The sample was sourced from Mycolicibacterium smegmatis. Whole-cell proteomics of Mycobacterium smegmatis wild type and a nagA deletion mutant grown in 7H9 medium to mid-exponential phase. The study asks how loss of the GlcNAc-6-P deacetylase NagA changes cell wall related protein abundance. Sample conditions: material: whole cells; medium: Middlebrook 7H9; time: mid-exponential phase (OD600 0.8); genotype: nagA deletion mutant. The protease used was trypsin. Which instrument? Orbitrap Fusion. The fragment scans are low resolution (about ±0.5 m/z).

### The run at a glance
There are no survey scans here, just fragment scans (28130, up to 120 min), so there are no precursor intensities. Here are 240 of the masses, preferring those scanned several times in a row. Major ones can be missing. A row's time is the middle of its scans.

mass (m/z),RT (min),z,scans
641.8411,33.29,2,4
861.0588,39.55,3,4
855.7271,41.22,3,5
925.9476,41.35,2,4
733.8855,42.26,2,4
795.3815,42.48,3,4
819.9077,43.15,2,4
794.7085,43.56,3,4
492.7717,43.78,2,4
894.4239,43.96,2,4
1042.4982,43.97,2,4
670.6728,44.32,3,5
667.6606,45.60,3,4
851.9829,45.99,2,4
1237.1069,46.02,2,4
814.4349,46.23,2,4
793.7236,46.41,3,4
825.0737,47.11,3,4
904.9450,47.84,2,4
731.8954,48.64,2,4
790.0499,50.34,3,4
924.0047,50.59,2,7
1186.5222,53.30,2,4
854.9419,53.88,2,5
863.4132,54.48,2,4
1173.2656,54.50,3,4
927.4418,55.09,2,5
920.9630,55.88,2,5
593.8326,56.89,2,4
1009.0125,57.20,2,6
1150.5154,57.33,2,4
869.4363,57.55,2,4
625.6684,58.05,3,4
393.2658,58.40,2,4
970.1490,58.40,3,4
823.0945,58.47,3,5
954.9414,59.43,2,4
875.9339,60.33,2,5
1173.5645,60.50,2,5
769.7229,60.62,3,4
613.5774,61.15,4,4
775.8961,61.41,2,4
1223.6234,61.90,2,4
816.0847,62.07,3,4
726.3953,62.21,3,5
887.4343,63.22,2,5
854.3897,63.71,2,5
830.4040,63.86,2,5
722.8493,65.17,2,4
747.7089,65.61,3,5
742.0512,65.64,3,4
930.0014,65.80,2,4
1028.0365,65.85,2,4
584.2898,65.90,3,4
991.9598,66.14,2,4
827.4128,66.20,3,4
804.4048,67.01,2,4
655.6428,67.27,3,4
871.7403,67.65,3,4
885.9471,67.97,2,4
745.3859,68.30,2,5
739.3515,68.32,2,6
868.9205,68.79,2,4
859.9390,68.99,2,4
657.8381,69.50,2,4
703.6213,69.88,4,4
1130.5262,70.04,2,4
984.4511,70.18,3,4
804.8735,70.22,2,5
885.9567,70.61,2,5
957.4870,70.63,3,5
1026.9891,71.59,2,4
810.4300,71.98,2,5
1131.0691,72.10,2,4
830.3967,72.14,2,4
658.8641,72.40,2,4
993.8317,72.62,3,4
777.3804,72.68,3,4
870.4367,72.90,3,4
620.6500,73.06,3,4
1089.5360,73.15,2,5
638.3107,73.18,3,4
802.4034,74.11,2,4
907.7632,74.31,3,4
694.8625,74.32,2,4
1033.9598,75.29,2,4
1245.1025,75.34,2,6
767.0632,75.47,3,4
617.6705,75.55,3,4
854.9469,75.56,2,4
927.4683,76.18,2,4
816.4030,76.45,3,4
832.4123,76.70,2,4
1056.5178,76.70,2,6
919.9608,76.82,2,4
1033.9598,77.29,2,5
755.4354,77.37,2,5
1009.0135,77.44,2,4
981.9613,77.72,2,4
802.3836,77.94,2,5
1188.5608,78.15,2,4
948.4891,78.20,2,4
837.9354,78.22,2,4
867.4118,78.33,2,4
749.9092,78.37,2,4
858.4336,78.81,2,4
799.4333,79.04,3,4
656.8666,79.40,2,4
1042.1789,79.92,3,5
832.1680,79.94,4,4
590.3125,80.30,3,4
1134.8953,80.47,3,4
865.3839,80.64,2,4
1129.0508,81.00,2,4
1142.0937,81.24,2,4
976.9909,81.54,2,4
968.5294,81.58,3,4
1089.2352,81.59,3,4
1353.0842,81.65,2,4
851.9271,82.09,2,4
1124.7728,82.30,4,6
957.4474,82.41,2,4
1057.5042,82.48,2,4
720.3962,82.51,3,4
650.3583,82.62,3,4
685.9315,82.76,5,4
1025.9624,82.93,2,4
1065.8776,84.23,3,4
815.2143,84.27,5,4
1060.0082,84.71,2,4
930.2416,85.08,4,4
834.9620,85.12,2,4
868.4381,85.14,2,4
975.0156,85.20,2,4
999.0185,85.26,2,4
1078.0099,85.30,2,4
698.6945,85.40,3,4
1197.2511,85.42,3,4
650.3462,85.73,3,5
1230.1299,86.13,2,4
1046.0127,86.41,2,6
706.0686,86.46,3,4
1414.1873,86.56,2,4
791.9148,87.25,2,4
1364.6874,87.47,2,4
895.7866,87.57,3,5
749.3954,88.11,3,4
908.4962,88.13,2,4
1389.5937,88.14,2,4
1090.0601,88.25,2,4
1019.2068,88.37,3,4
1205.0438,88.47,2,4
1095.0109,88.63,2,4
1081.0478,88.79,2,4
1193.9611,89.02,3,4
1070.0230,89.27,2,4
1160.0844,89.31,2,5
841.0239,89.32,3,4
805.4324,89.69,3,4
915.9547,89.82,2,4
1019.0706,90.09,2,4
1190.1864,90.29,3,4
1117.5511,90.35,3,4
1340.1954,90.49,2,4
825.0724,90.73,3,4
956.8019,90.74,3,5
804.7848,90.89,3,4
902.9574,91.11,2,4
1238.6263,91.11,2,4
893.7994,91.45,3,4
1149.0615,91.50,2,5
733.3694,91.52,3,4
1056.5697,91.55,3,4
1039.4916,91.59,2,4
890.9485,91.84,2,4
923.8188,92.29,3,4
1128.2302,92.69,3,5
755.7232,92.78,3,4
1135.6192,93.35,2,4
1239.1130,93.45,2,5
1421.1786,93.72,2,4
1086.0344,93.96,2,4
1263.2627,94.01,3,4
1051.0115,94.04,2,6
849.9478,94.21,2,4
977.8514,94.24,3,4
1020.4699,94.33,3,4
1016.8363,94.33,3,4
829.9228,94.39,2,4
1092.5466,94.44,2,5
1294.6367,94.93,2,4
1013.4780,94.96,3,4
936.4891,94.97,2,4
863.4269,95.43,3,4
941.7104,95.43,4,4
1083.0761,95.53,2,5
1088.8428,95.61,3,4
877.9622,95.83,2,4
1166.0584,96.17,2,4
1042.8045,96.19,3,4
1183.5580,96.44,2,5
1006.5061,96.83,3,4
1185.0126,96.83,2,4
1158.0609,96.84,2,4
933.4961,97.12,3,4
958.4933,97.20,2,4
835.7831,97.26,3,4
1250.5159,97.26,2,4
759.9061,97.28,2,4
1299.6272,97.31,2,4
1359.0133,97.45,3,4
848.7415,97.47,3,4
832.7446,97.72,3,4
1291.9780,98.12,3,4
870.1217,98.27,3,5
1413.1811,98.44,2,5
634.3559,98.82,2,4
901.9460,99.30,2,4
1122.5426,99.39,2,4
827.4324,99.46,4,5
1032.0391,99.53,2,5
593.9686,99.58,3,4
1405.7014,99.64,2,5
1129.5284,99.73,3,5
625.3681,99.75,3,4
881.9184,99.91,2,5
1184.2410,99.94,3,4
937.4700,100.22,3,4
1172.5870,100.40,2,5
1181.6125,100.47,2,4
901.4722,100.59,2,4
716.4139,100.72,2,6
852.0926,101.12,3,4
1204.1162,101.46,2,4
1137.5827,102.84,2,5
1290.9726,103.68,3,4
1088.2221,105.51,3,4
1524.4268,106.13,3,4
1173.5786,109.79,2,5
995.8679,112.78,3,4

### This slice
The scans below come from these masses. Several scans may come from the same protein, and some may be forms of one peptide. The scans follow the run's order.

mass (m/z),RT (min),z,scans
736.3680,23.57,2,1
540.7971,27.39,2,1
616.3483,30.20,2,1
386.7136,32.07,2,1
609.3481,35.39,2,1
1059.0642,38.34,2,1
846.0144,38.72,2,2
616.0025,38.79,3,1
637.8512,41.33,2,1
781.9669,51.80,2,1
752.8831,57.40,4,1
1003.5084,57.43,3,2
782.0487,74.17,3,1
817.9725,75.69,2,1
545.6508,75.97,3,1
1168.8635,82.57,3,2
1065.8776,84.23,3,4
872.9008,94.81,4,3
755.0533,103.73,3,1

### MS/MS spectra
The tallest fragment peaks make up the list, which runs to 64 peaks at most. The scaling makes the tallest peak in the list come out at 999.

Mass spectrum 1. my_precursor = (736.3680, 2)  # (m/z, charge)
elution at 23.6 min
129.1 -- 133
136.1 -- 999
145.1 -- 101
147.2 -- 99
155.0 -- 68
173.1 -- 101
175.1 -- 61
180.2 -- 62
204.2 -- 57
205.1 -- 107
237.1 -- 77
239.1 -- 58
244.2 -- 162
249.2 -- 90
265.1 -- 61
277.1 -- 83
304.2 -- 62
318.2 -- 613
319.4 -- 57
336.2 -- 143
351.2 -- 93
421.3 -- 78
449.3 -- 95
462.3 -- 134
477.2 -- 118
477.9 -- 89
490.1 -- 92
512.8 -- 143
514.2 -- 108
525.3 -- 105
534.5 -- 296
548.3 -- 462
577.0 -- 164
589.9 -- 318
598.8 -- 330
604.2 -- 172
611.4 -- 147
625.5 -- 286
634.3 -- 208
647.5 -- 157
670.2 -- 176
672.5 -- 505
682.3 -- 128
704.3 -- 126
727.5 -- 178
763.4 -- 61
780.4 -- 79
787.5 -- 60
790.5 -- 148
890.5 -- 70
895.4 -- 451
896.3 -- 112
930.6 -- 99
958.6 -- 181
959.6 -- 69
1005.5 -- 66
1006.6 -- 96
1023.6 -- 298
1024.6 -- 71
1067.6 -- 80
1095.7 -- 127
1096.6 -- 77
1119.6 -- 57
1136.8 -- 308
Ion assignments: 136.1 imm. Y, 145.1 a2, 155.0 b2-H2O, 173.1 b2, 205.1 y2, 318.2 b3-H2O, 336.2 b3, 421.3 a4, 449.3 b4, 514.2 y5, 548.3 b10^2+, 598.8 b11^2+, 634.3 b6, 682.3 y7, 727.5 parent-H2O^2+, 790.5 b7, 895.4 y9, 896.3 y9 M+1, 958.6 b9, 959.6 b9 M+1, 1005.5 y10-H2O, 1023.6 y10, 1024.6 y10 M+1, 1067.6 a10, 1095.7 b10, 1096.6 b10 M+1, 1119.6 y11-NH3, 1136.8 y11
Potential peptides:
1. ATYLQGRPAHTAAD (confident)

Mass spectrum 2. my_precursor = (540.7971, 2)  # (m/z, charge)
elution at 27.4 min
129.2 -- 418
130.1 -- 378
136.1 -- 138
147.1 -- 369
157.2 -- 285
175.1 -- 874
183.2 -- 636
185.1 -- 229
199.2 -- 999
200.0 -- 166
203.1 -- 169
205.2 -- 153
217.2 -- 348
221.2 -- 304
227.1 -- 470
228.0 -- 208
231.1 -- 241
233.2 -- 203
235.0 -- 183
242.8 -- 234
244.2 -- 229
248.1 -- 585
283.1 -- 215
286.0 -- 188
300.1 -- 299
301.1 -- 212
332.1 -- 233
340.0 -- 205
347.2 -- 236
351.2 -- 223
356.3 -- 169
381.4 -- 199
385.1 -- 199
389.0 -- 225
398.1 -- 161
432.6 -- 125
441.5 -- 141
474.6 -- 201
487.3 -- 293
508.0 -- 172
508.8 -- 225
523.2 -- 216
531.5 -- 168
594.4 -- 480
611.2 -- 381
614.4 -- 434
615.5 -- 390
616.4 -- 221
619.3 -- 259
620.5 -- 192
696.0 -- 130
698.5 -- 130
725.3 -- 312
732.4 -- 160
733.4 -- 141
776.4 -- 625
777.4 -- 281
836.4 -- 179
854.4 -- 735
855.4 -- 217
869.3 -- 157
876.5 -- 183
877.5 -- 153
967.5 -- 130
Ion assignments: 147.1 y1, 199.2 a2, 227.1 b2, 244.2 y2, 356.3 b3, 487.3 b4, 523.2 y5, 594.4 y6, 725.3 y7, 854.4 y8, 855.4 y8 M+1, 967.5 y9
Potential peptides:
1. ILEMAAAHPK (confident)

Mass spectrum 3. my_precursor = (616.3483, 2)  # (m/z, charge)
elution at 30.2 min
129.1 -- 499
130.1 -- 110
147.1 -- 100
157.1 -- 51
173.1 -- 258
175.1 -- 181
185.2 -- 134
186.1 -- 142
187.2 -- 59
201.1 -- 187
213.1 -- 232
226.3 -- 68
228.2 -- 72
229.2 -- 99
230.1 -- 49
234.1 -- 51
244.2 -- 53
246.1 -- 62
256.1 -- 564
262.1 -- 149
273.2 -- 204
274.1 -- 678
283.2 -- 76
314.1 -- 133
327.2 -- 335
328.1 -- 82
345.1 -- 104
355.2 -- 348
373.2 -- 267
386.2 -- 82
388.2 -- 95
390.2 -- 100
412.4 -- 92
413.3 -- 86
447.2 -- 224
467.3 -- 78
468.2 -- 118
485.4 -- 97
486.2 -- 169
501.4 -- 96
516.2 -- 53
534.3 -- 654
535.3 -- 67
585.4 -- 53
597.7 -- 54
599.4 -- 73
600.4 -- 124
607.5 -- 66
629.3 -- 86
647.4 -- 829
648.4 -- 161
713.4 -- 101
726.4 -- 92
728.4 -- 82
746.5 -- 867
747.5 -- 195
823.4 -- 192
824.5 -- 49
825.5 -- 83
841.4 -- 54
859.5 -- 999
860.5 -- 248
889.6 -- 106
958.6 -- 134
Ion assignments: 129.1 y1-H2O, 147.1 y1, 173.1 b2, 244.2 y2-H2O, 246.1 a3, 256.1 b3-H2O, 262.1 y2, 274.1 b3, 345.1 a4, 355.2 b4-H2O, 373.2 b4, 390.2 y3, 447.2 y4, 468.2 b5-H2O, 486.2 b5, 516.2 y5-H2O, 534.3 y5, 535.3 y5 M+1, 585.4 b6, 607.5 parent-H2O^2+, 629.3 y6-H2O, 647.4 y6, 648.4 y6 M+1, 728.4 y7-H2O, 746.5 y7, 747.5 y7 M+1, 841.4 y8-H2O, 859.5 y8, 860.5 y8 M+1, 958.6 y9
Potential peptides:
1. GDTVLVISGKDK (confident)

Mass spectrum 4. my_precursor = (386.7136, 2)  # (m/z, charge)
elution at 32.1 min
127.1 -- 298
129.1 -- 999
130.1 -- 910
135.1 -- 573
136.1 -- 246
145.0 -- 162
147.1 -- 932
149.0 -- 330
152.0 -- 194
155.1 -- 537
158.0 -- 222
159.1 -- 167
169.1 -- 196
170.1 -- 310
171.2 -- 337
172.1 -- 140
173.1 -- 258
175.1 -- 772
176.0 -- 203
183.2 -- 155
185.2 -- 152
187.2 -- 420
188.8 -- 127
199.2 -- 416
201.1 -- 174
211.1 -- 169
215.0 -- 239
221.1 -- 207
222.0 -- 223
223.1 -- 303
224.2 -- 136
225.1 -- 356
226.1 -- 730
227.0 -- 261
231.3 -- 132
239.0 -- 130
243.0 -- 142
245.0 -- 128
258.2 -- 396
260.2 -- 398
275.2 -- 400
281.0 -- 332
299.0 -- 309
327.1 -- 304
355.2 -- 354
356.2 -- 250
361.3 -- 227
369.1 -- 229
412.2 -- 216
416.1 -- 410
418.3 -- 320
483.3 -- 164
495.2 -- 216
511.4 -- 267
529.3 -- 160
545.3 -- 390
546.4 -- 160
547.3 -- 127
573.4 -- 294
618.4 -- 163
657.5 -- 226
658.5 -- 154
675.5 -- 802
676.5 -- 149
Ion assignments: 127.1 a2, 129.1 y1-H2O, 147.1 y1, 155.1 b2, 226.1 b3, 260.2 y2, 355.2 b4, 361.3 y3, 412.2 b5, 418.3 y4, 495.2 b6-H2O, 529.3 y5-H2O, 547.3 y5, 618.4 y6, 675.5 y7, 676.5 y7 M+1
Potential peptides:
1. PGAEGTLK (confident)

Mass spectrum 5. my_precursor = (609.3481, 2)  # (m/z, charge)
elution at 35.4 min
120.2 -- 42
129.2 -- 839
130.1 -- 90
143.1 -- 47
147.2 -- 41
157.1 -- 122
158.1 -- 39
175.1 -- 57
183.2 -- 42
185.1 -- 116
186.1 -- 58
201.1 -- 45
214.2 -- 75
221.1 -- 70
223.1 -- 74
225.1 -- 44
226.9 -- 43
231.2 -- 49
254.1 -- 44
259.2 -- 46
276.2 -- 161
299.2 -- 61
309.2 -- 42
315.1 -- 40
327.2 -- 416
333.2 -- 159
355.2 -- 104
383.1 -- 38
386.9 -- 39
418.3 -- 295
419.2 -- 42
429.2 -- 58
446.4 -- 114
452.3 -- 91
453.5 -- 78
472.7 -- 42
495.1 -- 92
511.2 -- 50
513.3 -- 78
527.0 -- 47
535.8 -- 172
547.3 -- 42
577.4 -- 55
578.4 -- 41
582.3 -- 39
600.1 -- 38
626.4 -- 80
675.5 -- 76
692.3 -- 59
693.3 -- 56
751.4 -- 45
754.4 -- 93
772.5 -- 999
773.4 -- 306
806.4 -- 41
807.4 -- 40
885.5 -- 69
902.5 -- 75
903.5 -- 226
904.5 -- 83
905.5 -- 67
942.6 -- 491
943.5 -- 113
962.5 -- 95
Against scan 4, this peptide measures about 445.27 Da heavier. Shared peaks include that scan's y1, y4, y5 and y7.
Ion assignments: 129.2 y1-H2O, 147.2 y1, 259.2 b2-NH3, 276.2 b2, 327.2 b7-H2O^2+, 333.2 b3, 386.9 y8^2+, 418.3 y4, 419.2 y4 M+1, 446.4 b4, 535.8 y11^2+, 547.3 y5, 582.3 b6-H2O, 675.5 y7, 754.4 y8-H2O, 772.5 y8, 773.4 y8 M+1, 885.5 y9, 942.6 y10, 943.5 y10 M+1
Potential peptides:
1. FKGLPGAEGTLK (confident)

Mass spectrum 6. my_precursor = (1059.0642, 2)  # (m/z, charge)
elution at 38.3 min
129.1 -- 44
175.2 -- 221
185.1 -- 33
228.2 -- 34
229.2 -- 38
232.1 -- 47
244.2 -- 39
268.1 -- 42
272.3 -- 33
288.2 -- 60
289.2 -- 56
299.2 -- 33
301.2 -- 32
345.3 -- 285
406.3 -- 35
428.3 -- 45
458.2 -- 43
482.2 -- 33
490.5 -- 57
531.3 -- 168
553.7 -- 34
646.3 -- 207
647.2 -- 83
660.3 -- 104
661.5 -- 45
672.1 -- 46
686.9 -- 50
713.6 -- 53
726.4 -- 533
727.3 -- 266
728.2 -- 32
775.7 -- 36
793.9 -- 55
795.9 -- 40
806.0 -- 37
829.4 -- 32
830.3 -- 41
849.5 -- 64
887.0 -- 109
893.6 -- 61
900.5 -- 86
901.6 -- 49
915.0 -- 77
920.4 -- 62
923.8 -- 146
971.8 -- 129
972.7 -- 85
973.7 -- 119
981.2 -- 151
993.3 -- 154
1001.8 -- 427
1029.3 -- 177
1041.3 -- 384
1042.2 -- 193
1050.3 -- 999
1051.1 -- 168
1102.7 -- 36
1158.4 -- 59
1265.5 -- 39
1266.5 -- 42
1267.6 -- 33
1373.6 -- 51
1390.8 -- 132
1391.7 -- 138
Ion assignments: 175.2 y1, 232.1 y2, 244.2 a2, 272.3 b2, 345.3 y3, 428.3 b3, 531.3 y5, 646.3 y6, 647.2 y6 M+1, 887.0 b16^2+, 923.8 y17^2+, 973.7 y9, 1001.8 y18^2+, 1050.3 parent-H2O^2+
Potential peptides:
1. DRRPVIAHAQLVDDADLGR (confident)

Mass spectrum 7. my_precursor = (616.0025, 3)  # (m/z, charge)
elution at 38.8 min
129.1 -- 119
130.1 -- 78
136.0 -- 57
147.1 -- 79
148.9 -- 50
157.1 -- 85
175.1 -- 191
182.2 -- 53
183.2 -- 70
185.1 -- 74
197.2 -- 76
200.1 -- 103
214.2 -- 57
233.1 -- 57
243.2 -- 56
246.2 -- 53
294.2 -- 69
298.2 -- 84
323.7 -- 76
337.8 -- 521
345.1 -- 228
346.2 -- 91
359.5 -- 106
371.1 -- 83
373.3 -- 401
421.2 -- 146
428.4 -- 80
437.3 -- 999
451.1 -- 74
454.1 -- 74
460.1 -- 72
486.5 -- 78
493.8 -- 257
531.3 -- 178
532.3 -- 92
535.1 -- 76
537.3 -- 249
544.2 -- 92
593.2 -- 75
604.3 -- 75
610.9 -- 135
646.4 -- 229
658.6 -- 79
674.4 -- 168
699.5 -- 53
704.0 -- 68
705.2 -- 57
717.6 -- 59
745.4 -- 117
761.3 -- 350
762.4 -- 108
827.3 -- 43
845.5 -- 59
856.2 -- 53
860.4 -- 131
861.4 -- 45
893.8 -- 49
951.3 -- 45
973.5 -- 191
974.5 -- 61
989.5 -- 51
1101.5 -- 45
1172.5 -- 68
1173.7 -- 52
Relative to scan 6, the neutral mass is about 271.13 Da lighter. The peaks in common include scan 6's y1, y3, y5 and y9.
Ion assignments: 129.1 a1, 157.1 y1-H2O, 175.1 y1, 214.2 y2-H2O, 337.8 b6^2+, 345.1 y3, 373.3 b7^2+, 428.4 b8-H2O^2+, 437.3 b8^2+, 460.1 y4, 493.8 b9^2+, 531.3 y5, 537.3 b5, 646.4 y6 or a6, 674.4 b6, 745.4 b7, 761.3 y7, 762.4 y7 M+1, 860.4 y8, 861.4 y8 M+1, 973.5 y9, 974.5 y9 M+1, 1101.5 y10, 1172.5 y11, 1173.7 y11 M+1
Potential peptides:
1. RPVIAHAQLVDDADLGR (confident)

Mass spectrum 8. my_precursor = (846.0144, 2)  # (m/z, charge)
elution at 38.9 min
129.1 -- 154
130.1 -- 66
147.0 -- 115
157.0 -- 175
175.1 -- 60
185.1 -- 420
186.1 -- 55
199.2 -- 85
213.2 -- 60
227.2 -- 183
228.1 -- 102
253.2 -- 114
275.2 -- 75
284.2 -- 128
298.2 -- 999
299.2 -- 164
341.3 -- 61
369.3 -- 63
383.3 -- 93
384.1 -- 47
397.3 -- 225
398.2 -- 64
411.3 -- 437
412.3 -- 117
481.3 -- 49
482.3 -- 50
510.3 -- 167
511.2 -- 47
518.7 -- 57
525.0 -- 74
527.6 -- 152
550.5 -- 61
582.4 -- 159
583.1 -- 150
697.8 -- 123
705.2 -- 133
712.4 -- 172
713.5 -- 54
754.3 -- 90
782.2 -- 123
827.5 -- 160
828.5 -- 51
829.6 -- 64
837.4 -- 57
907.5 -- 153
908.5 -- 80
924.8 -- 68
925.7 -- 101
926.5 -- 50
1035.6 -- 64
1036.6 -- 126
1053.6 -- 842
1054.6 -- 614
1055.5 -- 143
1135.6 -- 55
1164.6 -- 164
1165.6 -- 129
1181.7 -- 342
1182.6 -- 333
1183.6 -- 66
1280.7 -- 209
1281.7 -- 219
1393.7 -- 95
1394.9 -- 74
Ion assignments: 129.1 y1-H2O, 147.0 y1, 157.0 a2, 185.1 b2, 275.2 y2, 298.2 b3, 383.3 a4, 411.3 b4, 412.3 b4 M+1, 482.3 a5, 510.3 b5, 511.2 b5 M+1, 527.6 y9^2+, 582.4 y10-H2O^2+, 712.4 y6, 713.5 y6 M+1, 827.5 y7, 828.5 y7 M+1, 1035.6 y9-H2O, 1036.6 y9-NH3, 1053.6 y9, 1054.6 y9 M+1, 1135.6 b10, 1164.6 y10-NH3, 1165.6 y10-NH3 M+1, 1181.7 y10, 1280.7 y11, 1393.7 y12, 1394.9 y12 M+1
Potential peptides:
1. ALILVQPEDRPALKK (confident)

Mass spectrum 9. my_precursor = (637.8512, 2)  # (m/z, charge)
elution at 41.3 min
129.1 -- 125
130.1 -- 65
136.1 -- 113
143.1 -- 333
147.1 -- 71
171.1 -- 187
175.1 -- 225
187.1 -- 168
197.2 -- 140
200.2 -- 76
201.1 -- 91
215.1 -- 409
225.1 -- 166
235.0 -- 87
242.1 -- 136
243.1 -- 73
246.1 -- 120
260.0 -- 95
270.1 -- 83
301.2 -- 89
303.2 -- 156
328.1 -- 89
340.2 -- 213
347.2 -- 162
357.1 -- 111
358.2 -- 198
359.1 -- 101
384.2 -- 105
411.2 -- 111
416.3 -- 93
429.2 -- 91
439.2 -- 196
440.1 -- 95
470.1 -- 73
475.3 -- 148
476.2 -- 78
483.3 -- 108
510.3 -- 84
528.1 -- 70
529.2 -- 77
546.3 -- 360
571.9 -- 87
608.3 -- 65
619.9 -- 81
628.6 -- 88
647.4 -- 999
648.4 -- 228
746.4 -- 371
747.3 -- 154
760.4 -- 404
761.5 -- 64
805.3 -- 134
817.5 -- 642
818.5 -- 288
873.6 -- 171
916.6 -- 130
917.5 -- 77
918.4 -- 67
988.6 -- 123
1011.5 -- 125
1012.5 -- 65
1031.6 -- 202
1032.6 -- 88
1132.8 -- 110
Ion assignments: 129.1 y1-H2O, 143.1 b2, 147.1 y1, 200.2 b3, 246.1 y2, 347.2 y3, 384.2 b5-H2O, 475.3 y4, 546.3 y5, 647.4 y6, 648.4 y6 M+1, 760.4 y7, 761.5 y7 M+1, 873.6 y8, 988.6 y9, 1011.5 b11-H2O, 1132.8 y11
Potential peptides:
1. AAGSDLLTAQTVK (confident)

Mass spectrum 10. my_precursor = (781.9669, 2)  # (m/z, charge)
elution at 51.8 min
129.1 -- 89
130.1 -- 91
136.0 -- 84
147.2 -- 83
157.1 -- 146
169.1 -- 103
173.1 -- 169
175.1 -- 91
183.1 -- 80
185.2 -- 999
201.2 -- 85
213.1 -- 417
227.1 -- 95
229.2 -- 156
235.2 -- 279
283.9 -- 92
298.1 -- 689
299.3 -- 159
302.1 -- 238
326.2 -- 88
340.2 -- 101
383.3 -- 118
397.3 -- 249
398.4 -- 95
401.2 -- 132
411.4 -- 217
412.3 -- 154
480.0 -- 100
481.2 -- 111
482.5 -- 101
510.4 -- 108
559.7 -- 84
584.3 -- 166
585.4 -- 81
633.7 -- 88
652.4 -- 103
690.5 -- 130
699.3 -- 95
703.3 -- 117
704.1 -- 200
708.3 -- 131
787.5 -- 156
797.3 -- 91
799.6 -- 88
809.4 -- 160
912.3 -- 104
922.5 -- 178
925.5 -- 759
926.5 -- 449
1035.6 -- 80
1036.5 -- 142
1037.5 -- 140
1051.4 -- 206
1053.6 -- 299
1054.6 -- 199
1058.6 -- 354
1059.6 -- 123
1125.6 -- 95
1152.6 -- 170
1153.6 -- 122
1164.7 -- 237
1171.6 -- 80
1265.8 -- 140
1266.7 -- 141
Against scan 8, the neutral mass is about 128.10 Da lighter. Shared peaks include scan 8's b2, b3, b4, b5 and y1. Moved by the same mass: that scan's y6 to 584.3 (y5 here), y7 to 699.3 (y6 here), y9 to 925.5 (y8 here), y10 to 1053.6 (y9 here), y11 to 1152.6 (y10 here).
Ion assignments: 129.1 y1-H2O, 130.1 y1-NH3, 147.2 y1, 157.1 a2, 185.2 b2, 298.1 b3, 383.3 a4, 411.4 b4, 510.4 b5, 584.3 y5, 585.4 y5 M+1, 699.3 y6, 925.5 y8, 926.5 y8 M+1, 1036.5 y9-NH3, 1053.6 y9, 1054.6 y9 M+1, 1152.6 y10, 1153.6 y10 M+1, 1265.8 y11
Potential peptides:
1. ALILVQPEDRPALK (confident)

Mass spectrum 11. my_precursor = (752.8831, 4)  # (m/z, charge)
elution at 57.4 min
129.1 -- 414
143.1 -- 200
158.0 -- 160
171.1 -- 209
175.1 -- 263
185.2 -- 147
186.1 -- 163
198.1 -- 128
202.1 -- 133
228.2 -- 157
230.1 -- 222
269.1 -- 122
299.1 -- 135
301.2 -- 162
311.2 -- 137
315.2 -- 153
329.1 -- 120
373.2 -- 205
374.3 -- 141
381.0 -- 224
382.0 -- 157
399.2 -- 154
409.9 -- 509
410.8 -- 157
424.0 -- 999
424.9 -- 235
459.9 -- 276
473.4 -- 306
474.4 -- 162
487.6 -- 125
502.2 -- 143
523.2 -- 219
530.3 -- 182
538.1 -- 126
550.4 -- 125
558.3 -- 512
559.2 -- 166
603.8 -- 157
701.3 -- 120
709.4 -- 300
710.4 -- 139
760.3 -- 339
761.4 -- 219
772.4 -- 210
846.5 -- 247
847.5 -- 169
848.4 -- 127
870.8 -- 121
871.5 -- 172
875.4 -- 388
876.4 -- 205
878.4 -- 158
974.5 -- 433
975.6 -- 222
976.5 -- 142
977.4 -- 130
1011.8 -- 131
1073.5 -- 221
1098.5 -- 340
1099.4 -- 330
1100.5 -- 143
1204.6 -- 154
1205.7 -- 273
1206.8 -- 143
Ion assignments: 129.1 b2, 175.1 y1, 198.1 b3-H2O, 373.2 y3, 399.2 b6-H2O, 502.2 a7, 530.3 b7, 558.3 y5, 559.2 y5 M+1, 709.4 y13^2+, 760.3 y7, 875.4 y8, 876.4 y8 M+1, 974.5 y9, 975.6 y9 M+1, 1011.8 y19^2+, 1073.5 y10, 1204.6 y11
Potential peptides:
1. GASSGGIVTQEAPIHVSNVMVVDSDGKPTR (confident)

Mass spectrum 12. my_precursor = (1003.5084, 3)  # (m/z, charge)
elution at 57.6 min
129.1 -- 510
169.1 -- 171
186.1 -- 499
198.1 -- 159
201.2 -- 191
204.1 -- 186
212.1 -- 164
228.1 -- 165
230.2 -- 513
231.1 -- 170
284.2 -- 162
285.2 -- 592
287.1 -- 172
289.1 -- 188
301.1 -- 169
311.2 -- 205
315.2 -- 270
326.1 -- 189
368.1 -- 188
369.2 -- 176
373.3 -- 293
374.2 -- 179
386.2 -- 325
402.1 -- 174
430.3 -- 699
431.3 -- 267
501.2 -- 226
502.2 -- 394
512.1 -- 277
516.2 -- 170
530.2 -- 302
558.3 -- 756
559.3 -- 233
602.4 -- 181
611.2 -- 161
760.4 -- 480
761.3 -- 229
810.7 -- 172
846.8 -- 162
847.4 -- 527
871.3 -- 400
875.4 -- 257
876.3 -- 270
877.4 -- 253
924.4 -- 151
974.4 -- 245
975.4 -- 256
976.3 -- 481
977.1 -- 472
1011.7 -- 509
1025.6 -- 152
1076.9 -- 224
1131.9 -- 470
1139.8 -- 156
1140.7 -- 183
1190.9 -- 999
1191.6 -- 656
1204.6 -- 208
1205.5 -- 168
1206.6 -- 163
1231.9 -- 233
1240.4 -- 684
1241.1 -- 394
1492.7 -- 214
Same neutral mass as scan 11, in a different charge state and at about the same time. The peaks in common include that scan's b7, y3, y5, y7, y8, y9, y11 and y19^2+.
Ion assignments: 129.1 b2, 198.1 b3-H2O, 285.2 b4-H2O, 315.2 b8^2+, 373.3 y3, 501.2 y4, 530.2 b7, 558.3 y5, 559.3 y5 M+1, 760.4 y7, 761.3 y7 M+1, 871.3 y16^2+, 875.4 y8, 974.4 y9, 976.3 y18^2+, 1011.7 y19^2+, 1190.9 y22^2+, 1204.6 y11, 1205.5 y11 M+1, 1240.4 y23^2+
Potential peptides:
1. GASSGGIVTQEAPIHVSNVMVVDSDGKPTR (probable)

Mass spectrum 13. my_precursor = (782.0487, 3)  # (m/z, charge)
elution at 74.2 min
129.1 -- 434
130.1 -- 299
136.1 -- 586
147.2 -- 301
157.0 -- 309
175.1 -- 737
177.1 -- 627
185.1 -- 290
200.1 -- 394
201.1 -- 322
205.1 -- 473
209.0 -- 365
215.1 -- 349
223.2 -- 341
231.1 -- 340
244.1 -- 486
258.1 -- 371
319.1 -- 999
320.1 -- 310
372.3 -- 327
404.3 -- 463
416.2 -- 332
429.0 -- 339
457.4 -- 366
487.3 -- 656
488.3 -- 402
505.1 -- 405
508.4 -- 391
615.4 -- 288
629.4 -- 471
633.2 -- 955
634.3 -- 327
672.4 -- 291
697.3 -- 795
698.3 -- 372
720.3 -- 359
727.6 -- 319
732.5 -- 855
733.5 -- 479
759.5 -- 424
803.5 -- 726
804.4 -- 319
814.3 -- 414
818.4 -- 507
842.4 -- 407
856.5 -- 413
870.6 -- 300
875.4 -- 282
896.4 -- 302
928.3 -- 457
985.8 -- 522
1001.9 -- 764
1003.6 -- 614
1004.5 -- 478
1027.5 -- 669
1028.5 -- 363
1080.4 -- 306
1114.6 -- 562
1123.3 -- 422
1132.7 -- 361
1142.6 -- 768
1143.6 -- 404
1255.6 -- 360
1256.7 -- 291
Ion assignments: 136.1 imm. Y, 175.1 y1, 215.1 b2, 416.2 y4, 487.3 y5, 615.4 y6, 672.4 y7, 697.3 y15^2+, 732.5 y16^2+, 759.5 y8, 814.3 y17^2+, 856.5 y9, 870.6 y18^2+, 928.3 y19^2+, 1001.9 y20^2+, 1027.5 y12, 1028.5 y12 M+1, 1123.3 y22^2+, 1142.6 y13, 1143.6 y13 M+1, 1255.6 y14, 1256.7 y14 M+1
Potential peptides:
1. VDQFDIYAHLDGGGPSGQAGALR (confident)

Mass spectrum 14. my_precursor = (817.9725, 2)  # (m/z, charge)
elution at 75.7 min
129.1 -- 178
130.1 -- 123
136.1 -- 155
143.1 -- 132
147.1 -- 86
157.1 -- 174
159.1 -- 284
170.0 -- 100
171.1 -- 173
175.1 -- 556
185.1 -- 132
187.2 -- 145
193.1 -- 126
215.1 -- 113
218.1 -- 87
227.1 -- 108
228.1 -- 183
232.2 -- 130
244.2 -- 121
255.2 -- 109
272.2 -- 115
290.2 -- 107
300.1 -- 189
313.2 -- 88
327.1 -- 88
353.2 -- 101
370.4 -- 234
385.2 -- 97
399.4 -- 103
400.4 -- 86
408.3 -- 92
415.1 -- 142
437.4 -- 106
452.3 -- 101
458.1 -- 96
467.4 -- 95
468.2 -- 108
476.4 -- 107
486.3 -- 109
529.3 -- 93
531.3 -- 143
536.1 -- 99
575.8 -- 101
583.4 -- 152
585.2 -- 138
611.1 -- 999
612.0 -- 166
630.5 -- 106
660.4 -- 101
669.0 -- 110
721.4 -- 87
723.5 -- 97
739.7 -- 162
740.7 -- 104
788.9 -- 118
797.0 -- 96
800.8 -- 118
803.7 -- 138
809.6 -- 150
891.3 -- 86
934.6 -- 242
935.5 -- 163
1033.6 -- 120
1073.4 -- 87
Ion assignments: 157.1 y1-H2O, 175.1 y1, 272.2 a2, 300.1 b2, 415.1 b3, 458.1 a4, 468.2 b4-H2O, 476.4 y8^2+, 486.3 y4 or b4, 583.4 y5, 585.2 b5, 611.1 y11^2+, 721.4 y6-H2O, 934.6 y8-NH3, 935.5 y8-NH3 M+1, 1033.6 y9-NH3
Potential peptides:
1. WLDAVVPDRPVVLR (confident)

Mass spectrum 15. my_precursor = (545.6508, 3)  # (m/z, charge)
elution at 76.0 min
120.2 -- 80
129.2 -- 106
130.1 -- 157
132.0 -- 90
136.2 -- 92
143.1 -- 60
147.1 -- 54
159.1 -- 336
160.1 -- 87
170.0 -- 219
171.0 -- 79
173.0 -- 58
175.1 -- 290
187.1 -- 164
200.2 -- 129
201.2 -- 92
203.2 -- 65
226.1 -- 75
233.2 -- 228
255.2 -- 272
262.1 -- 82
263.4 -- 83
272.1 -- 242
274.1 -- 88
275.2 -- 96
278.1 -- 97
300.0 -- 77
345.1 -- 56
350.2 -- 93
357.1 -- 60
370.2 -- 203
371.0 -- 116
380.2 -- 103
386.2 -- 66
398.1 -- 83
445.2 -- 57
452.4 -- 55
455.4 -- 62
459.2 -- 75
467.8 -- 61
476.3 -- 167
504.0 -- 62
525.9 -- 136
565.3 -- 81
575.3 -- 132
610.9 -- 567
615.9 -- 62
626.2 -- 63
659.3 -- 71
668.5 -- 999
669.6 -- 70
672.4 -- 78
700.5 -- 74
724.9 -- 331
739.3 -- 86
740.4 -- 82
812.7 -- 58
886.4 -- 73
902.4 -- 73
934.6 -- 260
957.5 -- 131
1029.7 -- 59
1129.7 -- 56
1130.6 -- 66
The same neutral mass as scan 14, at another charge and at about the same time. Recurring here: scan 14's b2, y1, y8^2+ and y11^2+.
Ion assignments: 159.1 imm. W, 175.1 y1, 272.1 a2, 300.0 b2, 370.2 y3-NH3 or y6^2+, 476.3 y8^2+, 525.9 y9^2+, 575.3 b10^2+ or y10^2+, 610.9 y11^2+, 615.9 b11-H2O^2+, 668.5 y12^2+, 724.9 y13^2+, 739.3 y6
Potential peptides:
1. WLDAVVPDRPVVLR (confident)

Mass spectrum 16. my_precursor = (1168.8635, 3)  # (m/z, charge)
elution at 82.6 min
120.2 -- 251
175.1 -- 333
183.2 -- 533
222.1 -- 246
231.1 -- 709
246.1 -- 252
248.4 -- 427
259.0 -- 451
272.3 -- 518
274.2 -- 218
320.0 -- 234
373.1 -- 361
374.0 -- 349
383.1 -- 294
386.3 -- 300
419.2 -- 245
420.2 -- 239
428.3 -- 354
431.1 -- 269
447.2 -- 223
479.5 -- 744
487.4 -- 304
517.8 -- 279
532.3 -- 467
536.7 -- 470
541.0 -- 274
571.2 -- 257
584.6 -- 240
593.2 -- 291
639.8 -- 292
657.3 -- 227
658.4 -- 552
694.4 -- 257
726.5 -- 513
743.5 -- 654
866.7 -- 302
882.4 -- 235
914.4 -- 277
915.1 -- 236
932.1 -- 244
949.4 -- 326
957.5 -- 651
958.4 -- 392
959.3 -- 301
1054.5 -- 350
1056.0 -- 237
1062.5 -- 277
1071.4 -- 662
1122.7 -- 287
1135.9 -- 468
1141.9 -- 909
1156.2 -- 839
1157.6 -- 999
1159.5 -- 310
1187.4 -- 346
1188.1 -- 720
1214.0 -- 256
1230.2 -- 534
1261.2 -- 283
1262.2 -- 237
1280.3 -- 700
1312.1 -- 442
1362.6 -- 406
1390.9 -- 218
Ion assignments: 120.2 imm. F, 175.1 y1, 272.3 y2, 428.3 y3, 479.5 y8^2+, 743.5 y6, 957.5 y8, 958.4 y8 M+1, 1159.5 y19^2+, 1188.1 y20^2+, 1261.2 y21^2+, 1312.1 y22^2+
Potential peptides:
1. QFDGTGNYTFGLNEQSM(ox)FHEIDVDSIDRPR (probable)

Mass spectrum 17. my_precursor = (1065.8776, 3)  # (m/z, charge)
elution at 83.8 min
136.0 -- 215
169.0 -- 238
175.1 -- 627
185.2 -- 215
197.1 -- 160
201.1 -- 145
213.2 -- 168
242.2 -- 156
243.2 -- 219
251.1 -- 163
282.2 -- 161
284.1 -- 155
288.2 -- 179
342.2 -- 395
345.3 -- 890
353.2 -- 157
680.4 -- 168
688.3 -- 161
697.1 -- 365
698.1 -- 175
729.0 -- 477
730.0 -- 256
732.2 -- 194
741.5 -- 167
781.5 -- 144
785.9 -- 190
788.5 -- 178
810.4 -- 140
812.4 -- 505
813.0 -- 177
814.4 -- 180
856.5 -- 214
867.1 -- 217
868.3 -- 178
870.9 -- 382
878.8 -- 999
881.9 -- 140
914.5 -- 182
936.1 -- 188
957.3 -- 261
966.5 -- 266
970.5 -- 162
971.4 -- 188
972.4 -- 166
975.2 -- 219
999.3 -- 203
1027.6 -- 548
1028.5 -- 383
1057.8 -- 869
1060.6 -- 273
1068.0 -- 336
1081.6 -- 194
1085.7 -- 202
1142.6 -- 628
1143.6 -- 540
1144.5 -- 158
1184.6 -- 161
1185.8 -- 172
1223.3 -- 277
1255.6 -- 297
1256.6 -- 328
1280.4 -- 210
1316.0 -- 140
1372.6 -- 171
Against scan 13, this peptide measures about 851.49 Da heavier. Shared peaks include that scan's y1, y9, y12, y13, y14, y15^2+ and y18^2+.
Ion assignments: 136.0 imm. Y, 169.0 b2, 175.1 y1, 282.2 b3, 288.2 y2, 342.2 y3-NH3, 353.2 a4, 697.1 y15^2+, 729.0 b13^2+, 741.5 y8-H2O, 785.9 b14^2+, 856.5 y9, 867.1 b15^2+, 870.9 y18^2+, 970.5 y11, 971.4 b17^2+, 1027.6 y12, 1028.5 y12 M+1, 1142.6 y13, 1143.6 y13 M+1, 1255.6 y14
Potential peptides:
1. APLVTVDRVDQFDIYAHLDGGGPSGQAGALR (probable)

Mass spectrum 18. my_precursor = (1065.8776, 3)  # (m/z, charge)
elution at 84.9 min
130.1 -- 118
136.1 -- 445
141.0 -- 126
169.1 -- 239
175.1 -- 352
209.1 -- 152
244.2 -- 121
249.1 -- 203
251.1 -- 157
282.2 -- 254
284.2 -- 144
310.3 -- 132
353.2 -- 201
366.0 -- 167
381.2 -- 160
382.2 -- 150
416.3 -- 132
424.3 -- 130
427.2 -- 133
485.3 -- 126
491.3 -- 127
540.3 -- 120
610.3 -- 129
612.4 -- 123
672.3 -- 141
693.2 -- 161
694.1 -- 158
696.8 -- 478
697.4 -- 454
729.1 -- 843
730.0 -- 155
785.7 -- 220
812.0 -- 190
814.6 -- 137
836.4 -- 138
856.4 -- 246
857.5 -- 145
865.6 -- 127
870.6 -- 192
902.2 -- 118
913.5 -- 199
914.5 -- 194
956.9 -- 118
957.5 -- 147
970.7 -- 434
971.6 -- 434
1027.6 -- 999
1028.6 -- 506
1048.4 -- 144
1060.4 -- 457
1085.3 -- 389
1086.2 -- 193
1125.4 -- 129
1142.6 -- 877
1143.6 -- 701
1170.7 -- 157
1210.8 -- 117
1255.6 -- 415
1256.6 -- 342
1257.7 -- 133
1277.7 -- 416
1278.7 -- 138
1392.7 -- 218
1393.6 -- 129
Same precursor as scan 17. The peaks in common include that scan's b13^2+, b14^2+, y1, y9, y13, y14, y15^2+ and y18^2+.
Ion assignments: 136.1 imm. Y, 141.0 a2, 169.1 b2, 175.1 y1, 244.2 y5^2+, 282.2 b3, 353.2 a4, 381.2 b4, 416.3 y4, 427.2 b8^2+, 672.3 y7, 696.8 y15^2+, 729.1 b13^2+, 785.7 b14^2+, 856.4 y9, 857.5 y9 M+1, 870.6 y18^2+, 913.5 y10, 1027.6 y12 or b18^2+, 1085.3 b19^2+, 1142.6 y13, 1143.6 y13 M+1, 1170.7 b22^2+, 1255.6 y14, 1256.6 y14 M+1, 1392.7 y15, 1393.6 y15 M+1
Potential peptides:
1. APLVTVDRVDQFDIYAHLDGGGPSGQAGALR (confident)

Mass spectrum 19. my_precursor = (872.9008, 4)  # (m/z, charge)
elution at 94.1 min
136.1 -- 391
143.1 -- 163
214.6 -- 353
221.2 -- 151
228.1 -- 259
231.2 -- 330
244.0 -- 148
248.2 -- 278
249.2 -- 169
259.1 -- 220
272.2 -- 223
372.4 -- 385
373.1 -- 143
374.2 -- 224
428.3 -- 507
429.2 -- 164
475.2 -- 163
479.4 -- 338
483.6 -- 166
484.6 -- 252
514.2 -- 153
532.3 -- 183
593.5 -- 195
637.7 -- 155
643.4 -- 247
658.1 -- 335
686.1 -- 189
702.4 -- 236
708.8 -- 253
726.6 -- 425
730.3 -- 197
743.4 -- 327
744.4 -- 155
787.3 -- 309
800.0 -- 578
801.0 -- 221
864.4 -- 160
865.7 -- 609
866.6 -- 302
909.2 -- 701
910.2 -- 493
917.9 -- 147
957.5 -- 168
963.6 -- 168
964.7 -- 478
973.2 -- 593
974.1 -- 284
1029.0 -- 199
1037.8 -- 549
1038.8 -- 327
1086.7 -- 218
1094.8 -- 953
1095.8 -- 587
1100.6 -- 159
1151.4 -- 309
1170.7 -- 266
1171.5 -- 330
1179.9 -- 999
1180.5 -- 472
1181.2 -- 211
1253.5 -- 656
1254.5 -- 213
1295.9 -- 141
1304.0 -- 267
Relative to scan 16, the neutral mass is about 15.99 Da lighter. The peaks in common include that scan's y2, y3, y6, y8 and y8^2+. Moved by the same mass, divided by the ion's charge: scan 16's y19^2+ to 1151.4, y20^2+ to 1179.9, y21^2+ to 1253.5, y22^2+ to 1304.0.
Ion assignments: 136.1 imm. Y, 214.6 y3^2+, 248.2 a2, 259.1 b2-NH3, 272.2 y2, 372.4 y6^2+, 373.1 b3-H2O, 374.2 b3-NH3, 428.3 y3, 429.2 y3 M+1, 479.4 y8^2+, 532.3 b5-NH3, 593.5 y10^2+, 658.1 y11^2+, 702.4 b7-H2O, 726.6 y12^2+, 730.3 y18^3+, 743.4 y6, 744.4 y6 M+1, 800.0 y13^2+, 865.7 y14^2+, 909.2 y15^2+, 957.5 y8, 973.2 y16^2+, 1037.8 y17^2+, 1094.8 y18^2+, 1151.4 y19^2+, 1179.9 y20^2+, 1253.5 y21^2+, 1304.0 y22^2+
Potential peptides:
1. QFDGTGNYTFGLNEQSMFHEIDVDSIDRPR (confident)

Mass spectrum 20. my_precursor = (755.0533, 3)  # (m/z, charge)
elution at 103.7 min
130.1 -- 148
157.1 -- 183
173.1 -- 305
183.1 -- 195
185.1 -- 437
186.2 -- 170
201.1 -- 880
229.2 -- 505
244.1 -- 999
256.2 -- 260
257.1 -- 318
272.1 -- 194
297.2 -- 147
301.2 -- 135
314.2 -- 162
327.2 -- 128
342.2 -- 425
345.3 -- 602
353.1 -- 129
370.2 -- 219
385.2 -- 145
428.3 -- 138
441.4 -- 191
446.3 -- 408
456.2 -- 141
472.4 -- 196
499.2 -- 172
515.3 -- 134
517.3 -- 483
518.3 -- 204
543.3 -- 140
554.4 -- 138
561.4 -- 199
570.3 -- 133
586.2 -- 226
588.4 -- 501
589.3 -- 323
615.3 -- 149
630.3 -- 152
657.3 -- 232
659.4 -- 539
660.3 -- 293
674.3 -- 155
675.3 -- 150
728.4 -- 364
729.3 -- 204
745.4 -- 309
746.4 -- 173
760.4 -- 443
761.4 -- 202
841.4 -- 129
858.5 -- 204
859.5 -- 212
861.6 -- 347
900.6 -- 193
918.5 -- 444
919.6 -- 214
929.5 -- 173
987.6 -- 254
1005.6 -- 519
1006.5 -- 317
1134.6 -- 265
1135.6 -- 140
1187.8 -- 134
Ion assignments: 130.1 y1-NH3, 173.1 y3^2+, 201.1 a2, 229.2 b2, 244.1 y2, 314.2 a3, 327.2 y3-H2O, 342.2 b3, 345.3 y3, 428.3 y4-H2O, 446.3 y4, 517.3 y5, 518.3 y5 M+1, 570.3 y6-H2O, 588.4 y6, 630.3 b12^2+, 657.3 b6-NH3, 659.4 y7, 660.3 y7 M+1, 674.3 b6, 728.4 b7-NH3, 729.3 b7-NH3 M+1, 745.4 b7, 746.4 b7 M+1, 760.4 y8, 761.4 y8 M+1, 841.4 b8-NH3, 858.5 b8, 861.6 y9, 900.6 b19-H2O^2+ or y10-H2O, 918.5 y10, 919.6 y10 M+1, 929.5 b9, 987.6 y11-H2O, 1005.6 y11, 1006.5 y11 M+1, 1134.6 y12, 1135.6 y12 M+1
Potential peptides:
1. LDLFNAALAEAESGTTAAATTPK (confident)

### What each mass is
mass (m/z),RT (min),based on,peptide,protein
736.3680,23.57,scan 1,ATYLQGRPAHTAAD,Amidohydrolase family protein (A0QPM0)
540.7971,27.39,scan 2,ILEMAAAHPK,lerI
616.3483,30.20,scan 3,GDTVLVISGKDK,rplX
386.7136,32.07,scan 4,PGAEGTLK,rpsP
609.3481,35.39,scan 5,FKGLPGAEGTLK,rpsP
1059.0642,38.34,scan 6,DRRPVIAHAQLVDDADLGR,Amidohydrolase family protein (A0QPM0)
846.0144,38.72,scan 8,ALILVQPEDRPALKK,rpsI
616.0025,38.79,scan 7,RPVIAHAQLVDDADLGR,Amidohydrolase family protein (A0QPM0)
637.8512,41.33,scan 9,AAGSDLLTAQTVK,Amidohydrolase family protein (A0QPM0)
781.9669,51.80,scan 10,ALILVQPEDRPALK,rpsI
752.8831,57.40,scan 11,GASSGGIVTQEAPIHVSNVMVVDSDGKPTR,rplX
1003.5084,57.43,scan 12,GASSGGIVTQEAPIHVSNVMVVDSDGKPTR,rplX
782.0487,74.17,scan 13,VDQFDIYAHLDGGGPSGQAGALR,rpsI
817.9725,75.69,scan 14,WLDAVVPDRPVVLR,Amidohydrolase family protein (A0QPM0)
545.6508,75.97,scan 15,WLDAVVPDRPVVLR,Amidohydrolase family protein (A0QPM0)
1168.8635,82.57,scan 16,QFDGTGNYTFGLNEQSM(ox)FHEIDVDSIDRPR,rplE
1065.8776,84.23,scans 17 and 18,APLVTVDRVDQFDIYAHLDGGGPSGQAGALR,rpsI
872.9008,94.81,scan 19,QFDGTGNYTFGLNEQSMFHEIDVDSIDRPR,rplE
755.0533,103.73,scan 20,LDLFNAALAEAESGTTAAATTPK,rpsP

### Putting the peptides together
- Scans 1, 6, 7, 9, 14 and 15: 5 peptides of Amidohydrolase family protein (MSMEG_0445, A0QPM0). These scans cover residues 130-143, 279-291, 368-386 and 532-545 of its 545 residues.
- Scans 3, 11 and 12: 2 peptides of Large ribosomal subunit protein uL24 (rplX, A0QSG0). These scans cover residues 6-17 and 53-82 of its 105 residues.
- Scans 4, 5 and 20: 3 peptides of Small ribosomal subunit protein bS16 (rpsP, A0QV37). These scans cover residues 83-94 and 103-125 of its 156 residues.
- Scans 8, 10, 13, 17 and 18: 4 peptides of Small ribosomal subunit protein uS9 (rpsI, A0QSP9). These scans cover residues 70-100 and 106-120 of its 150 residues.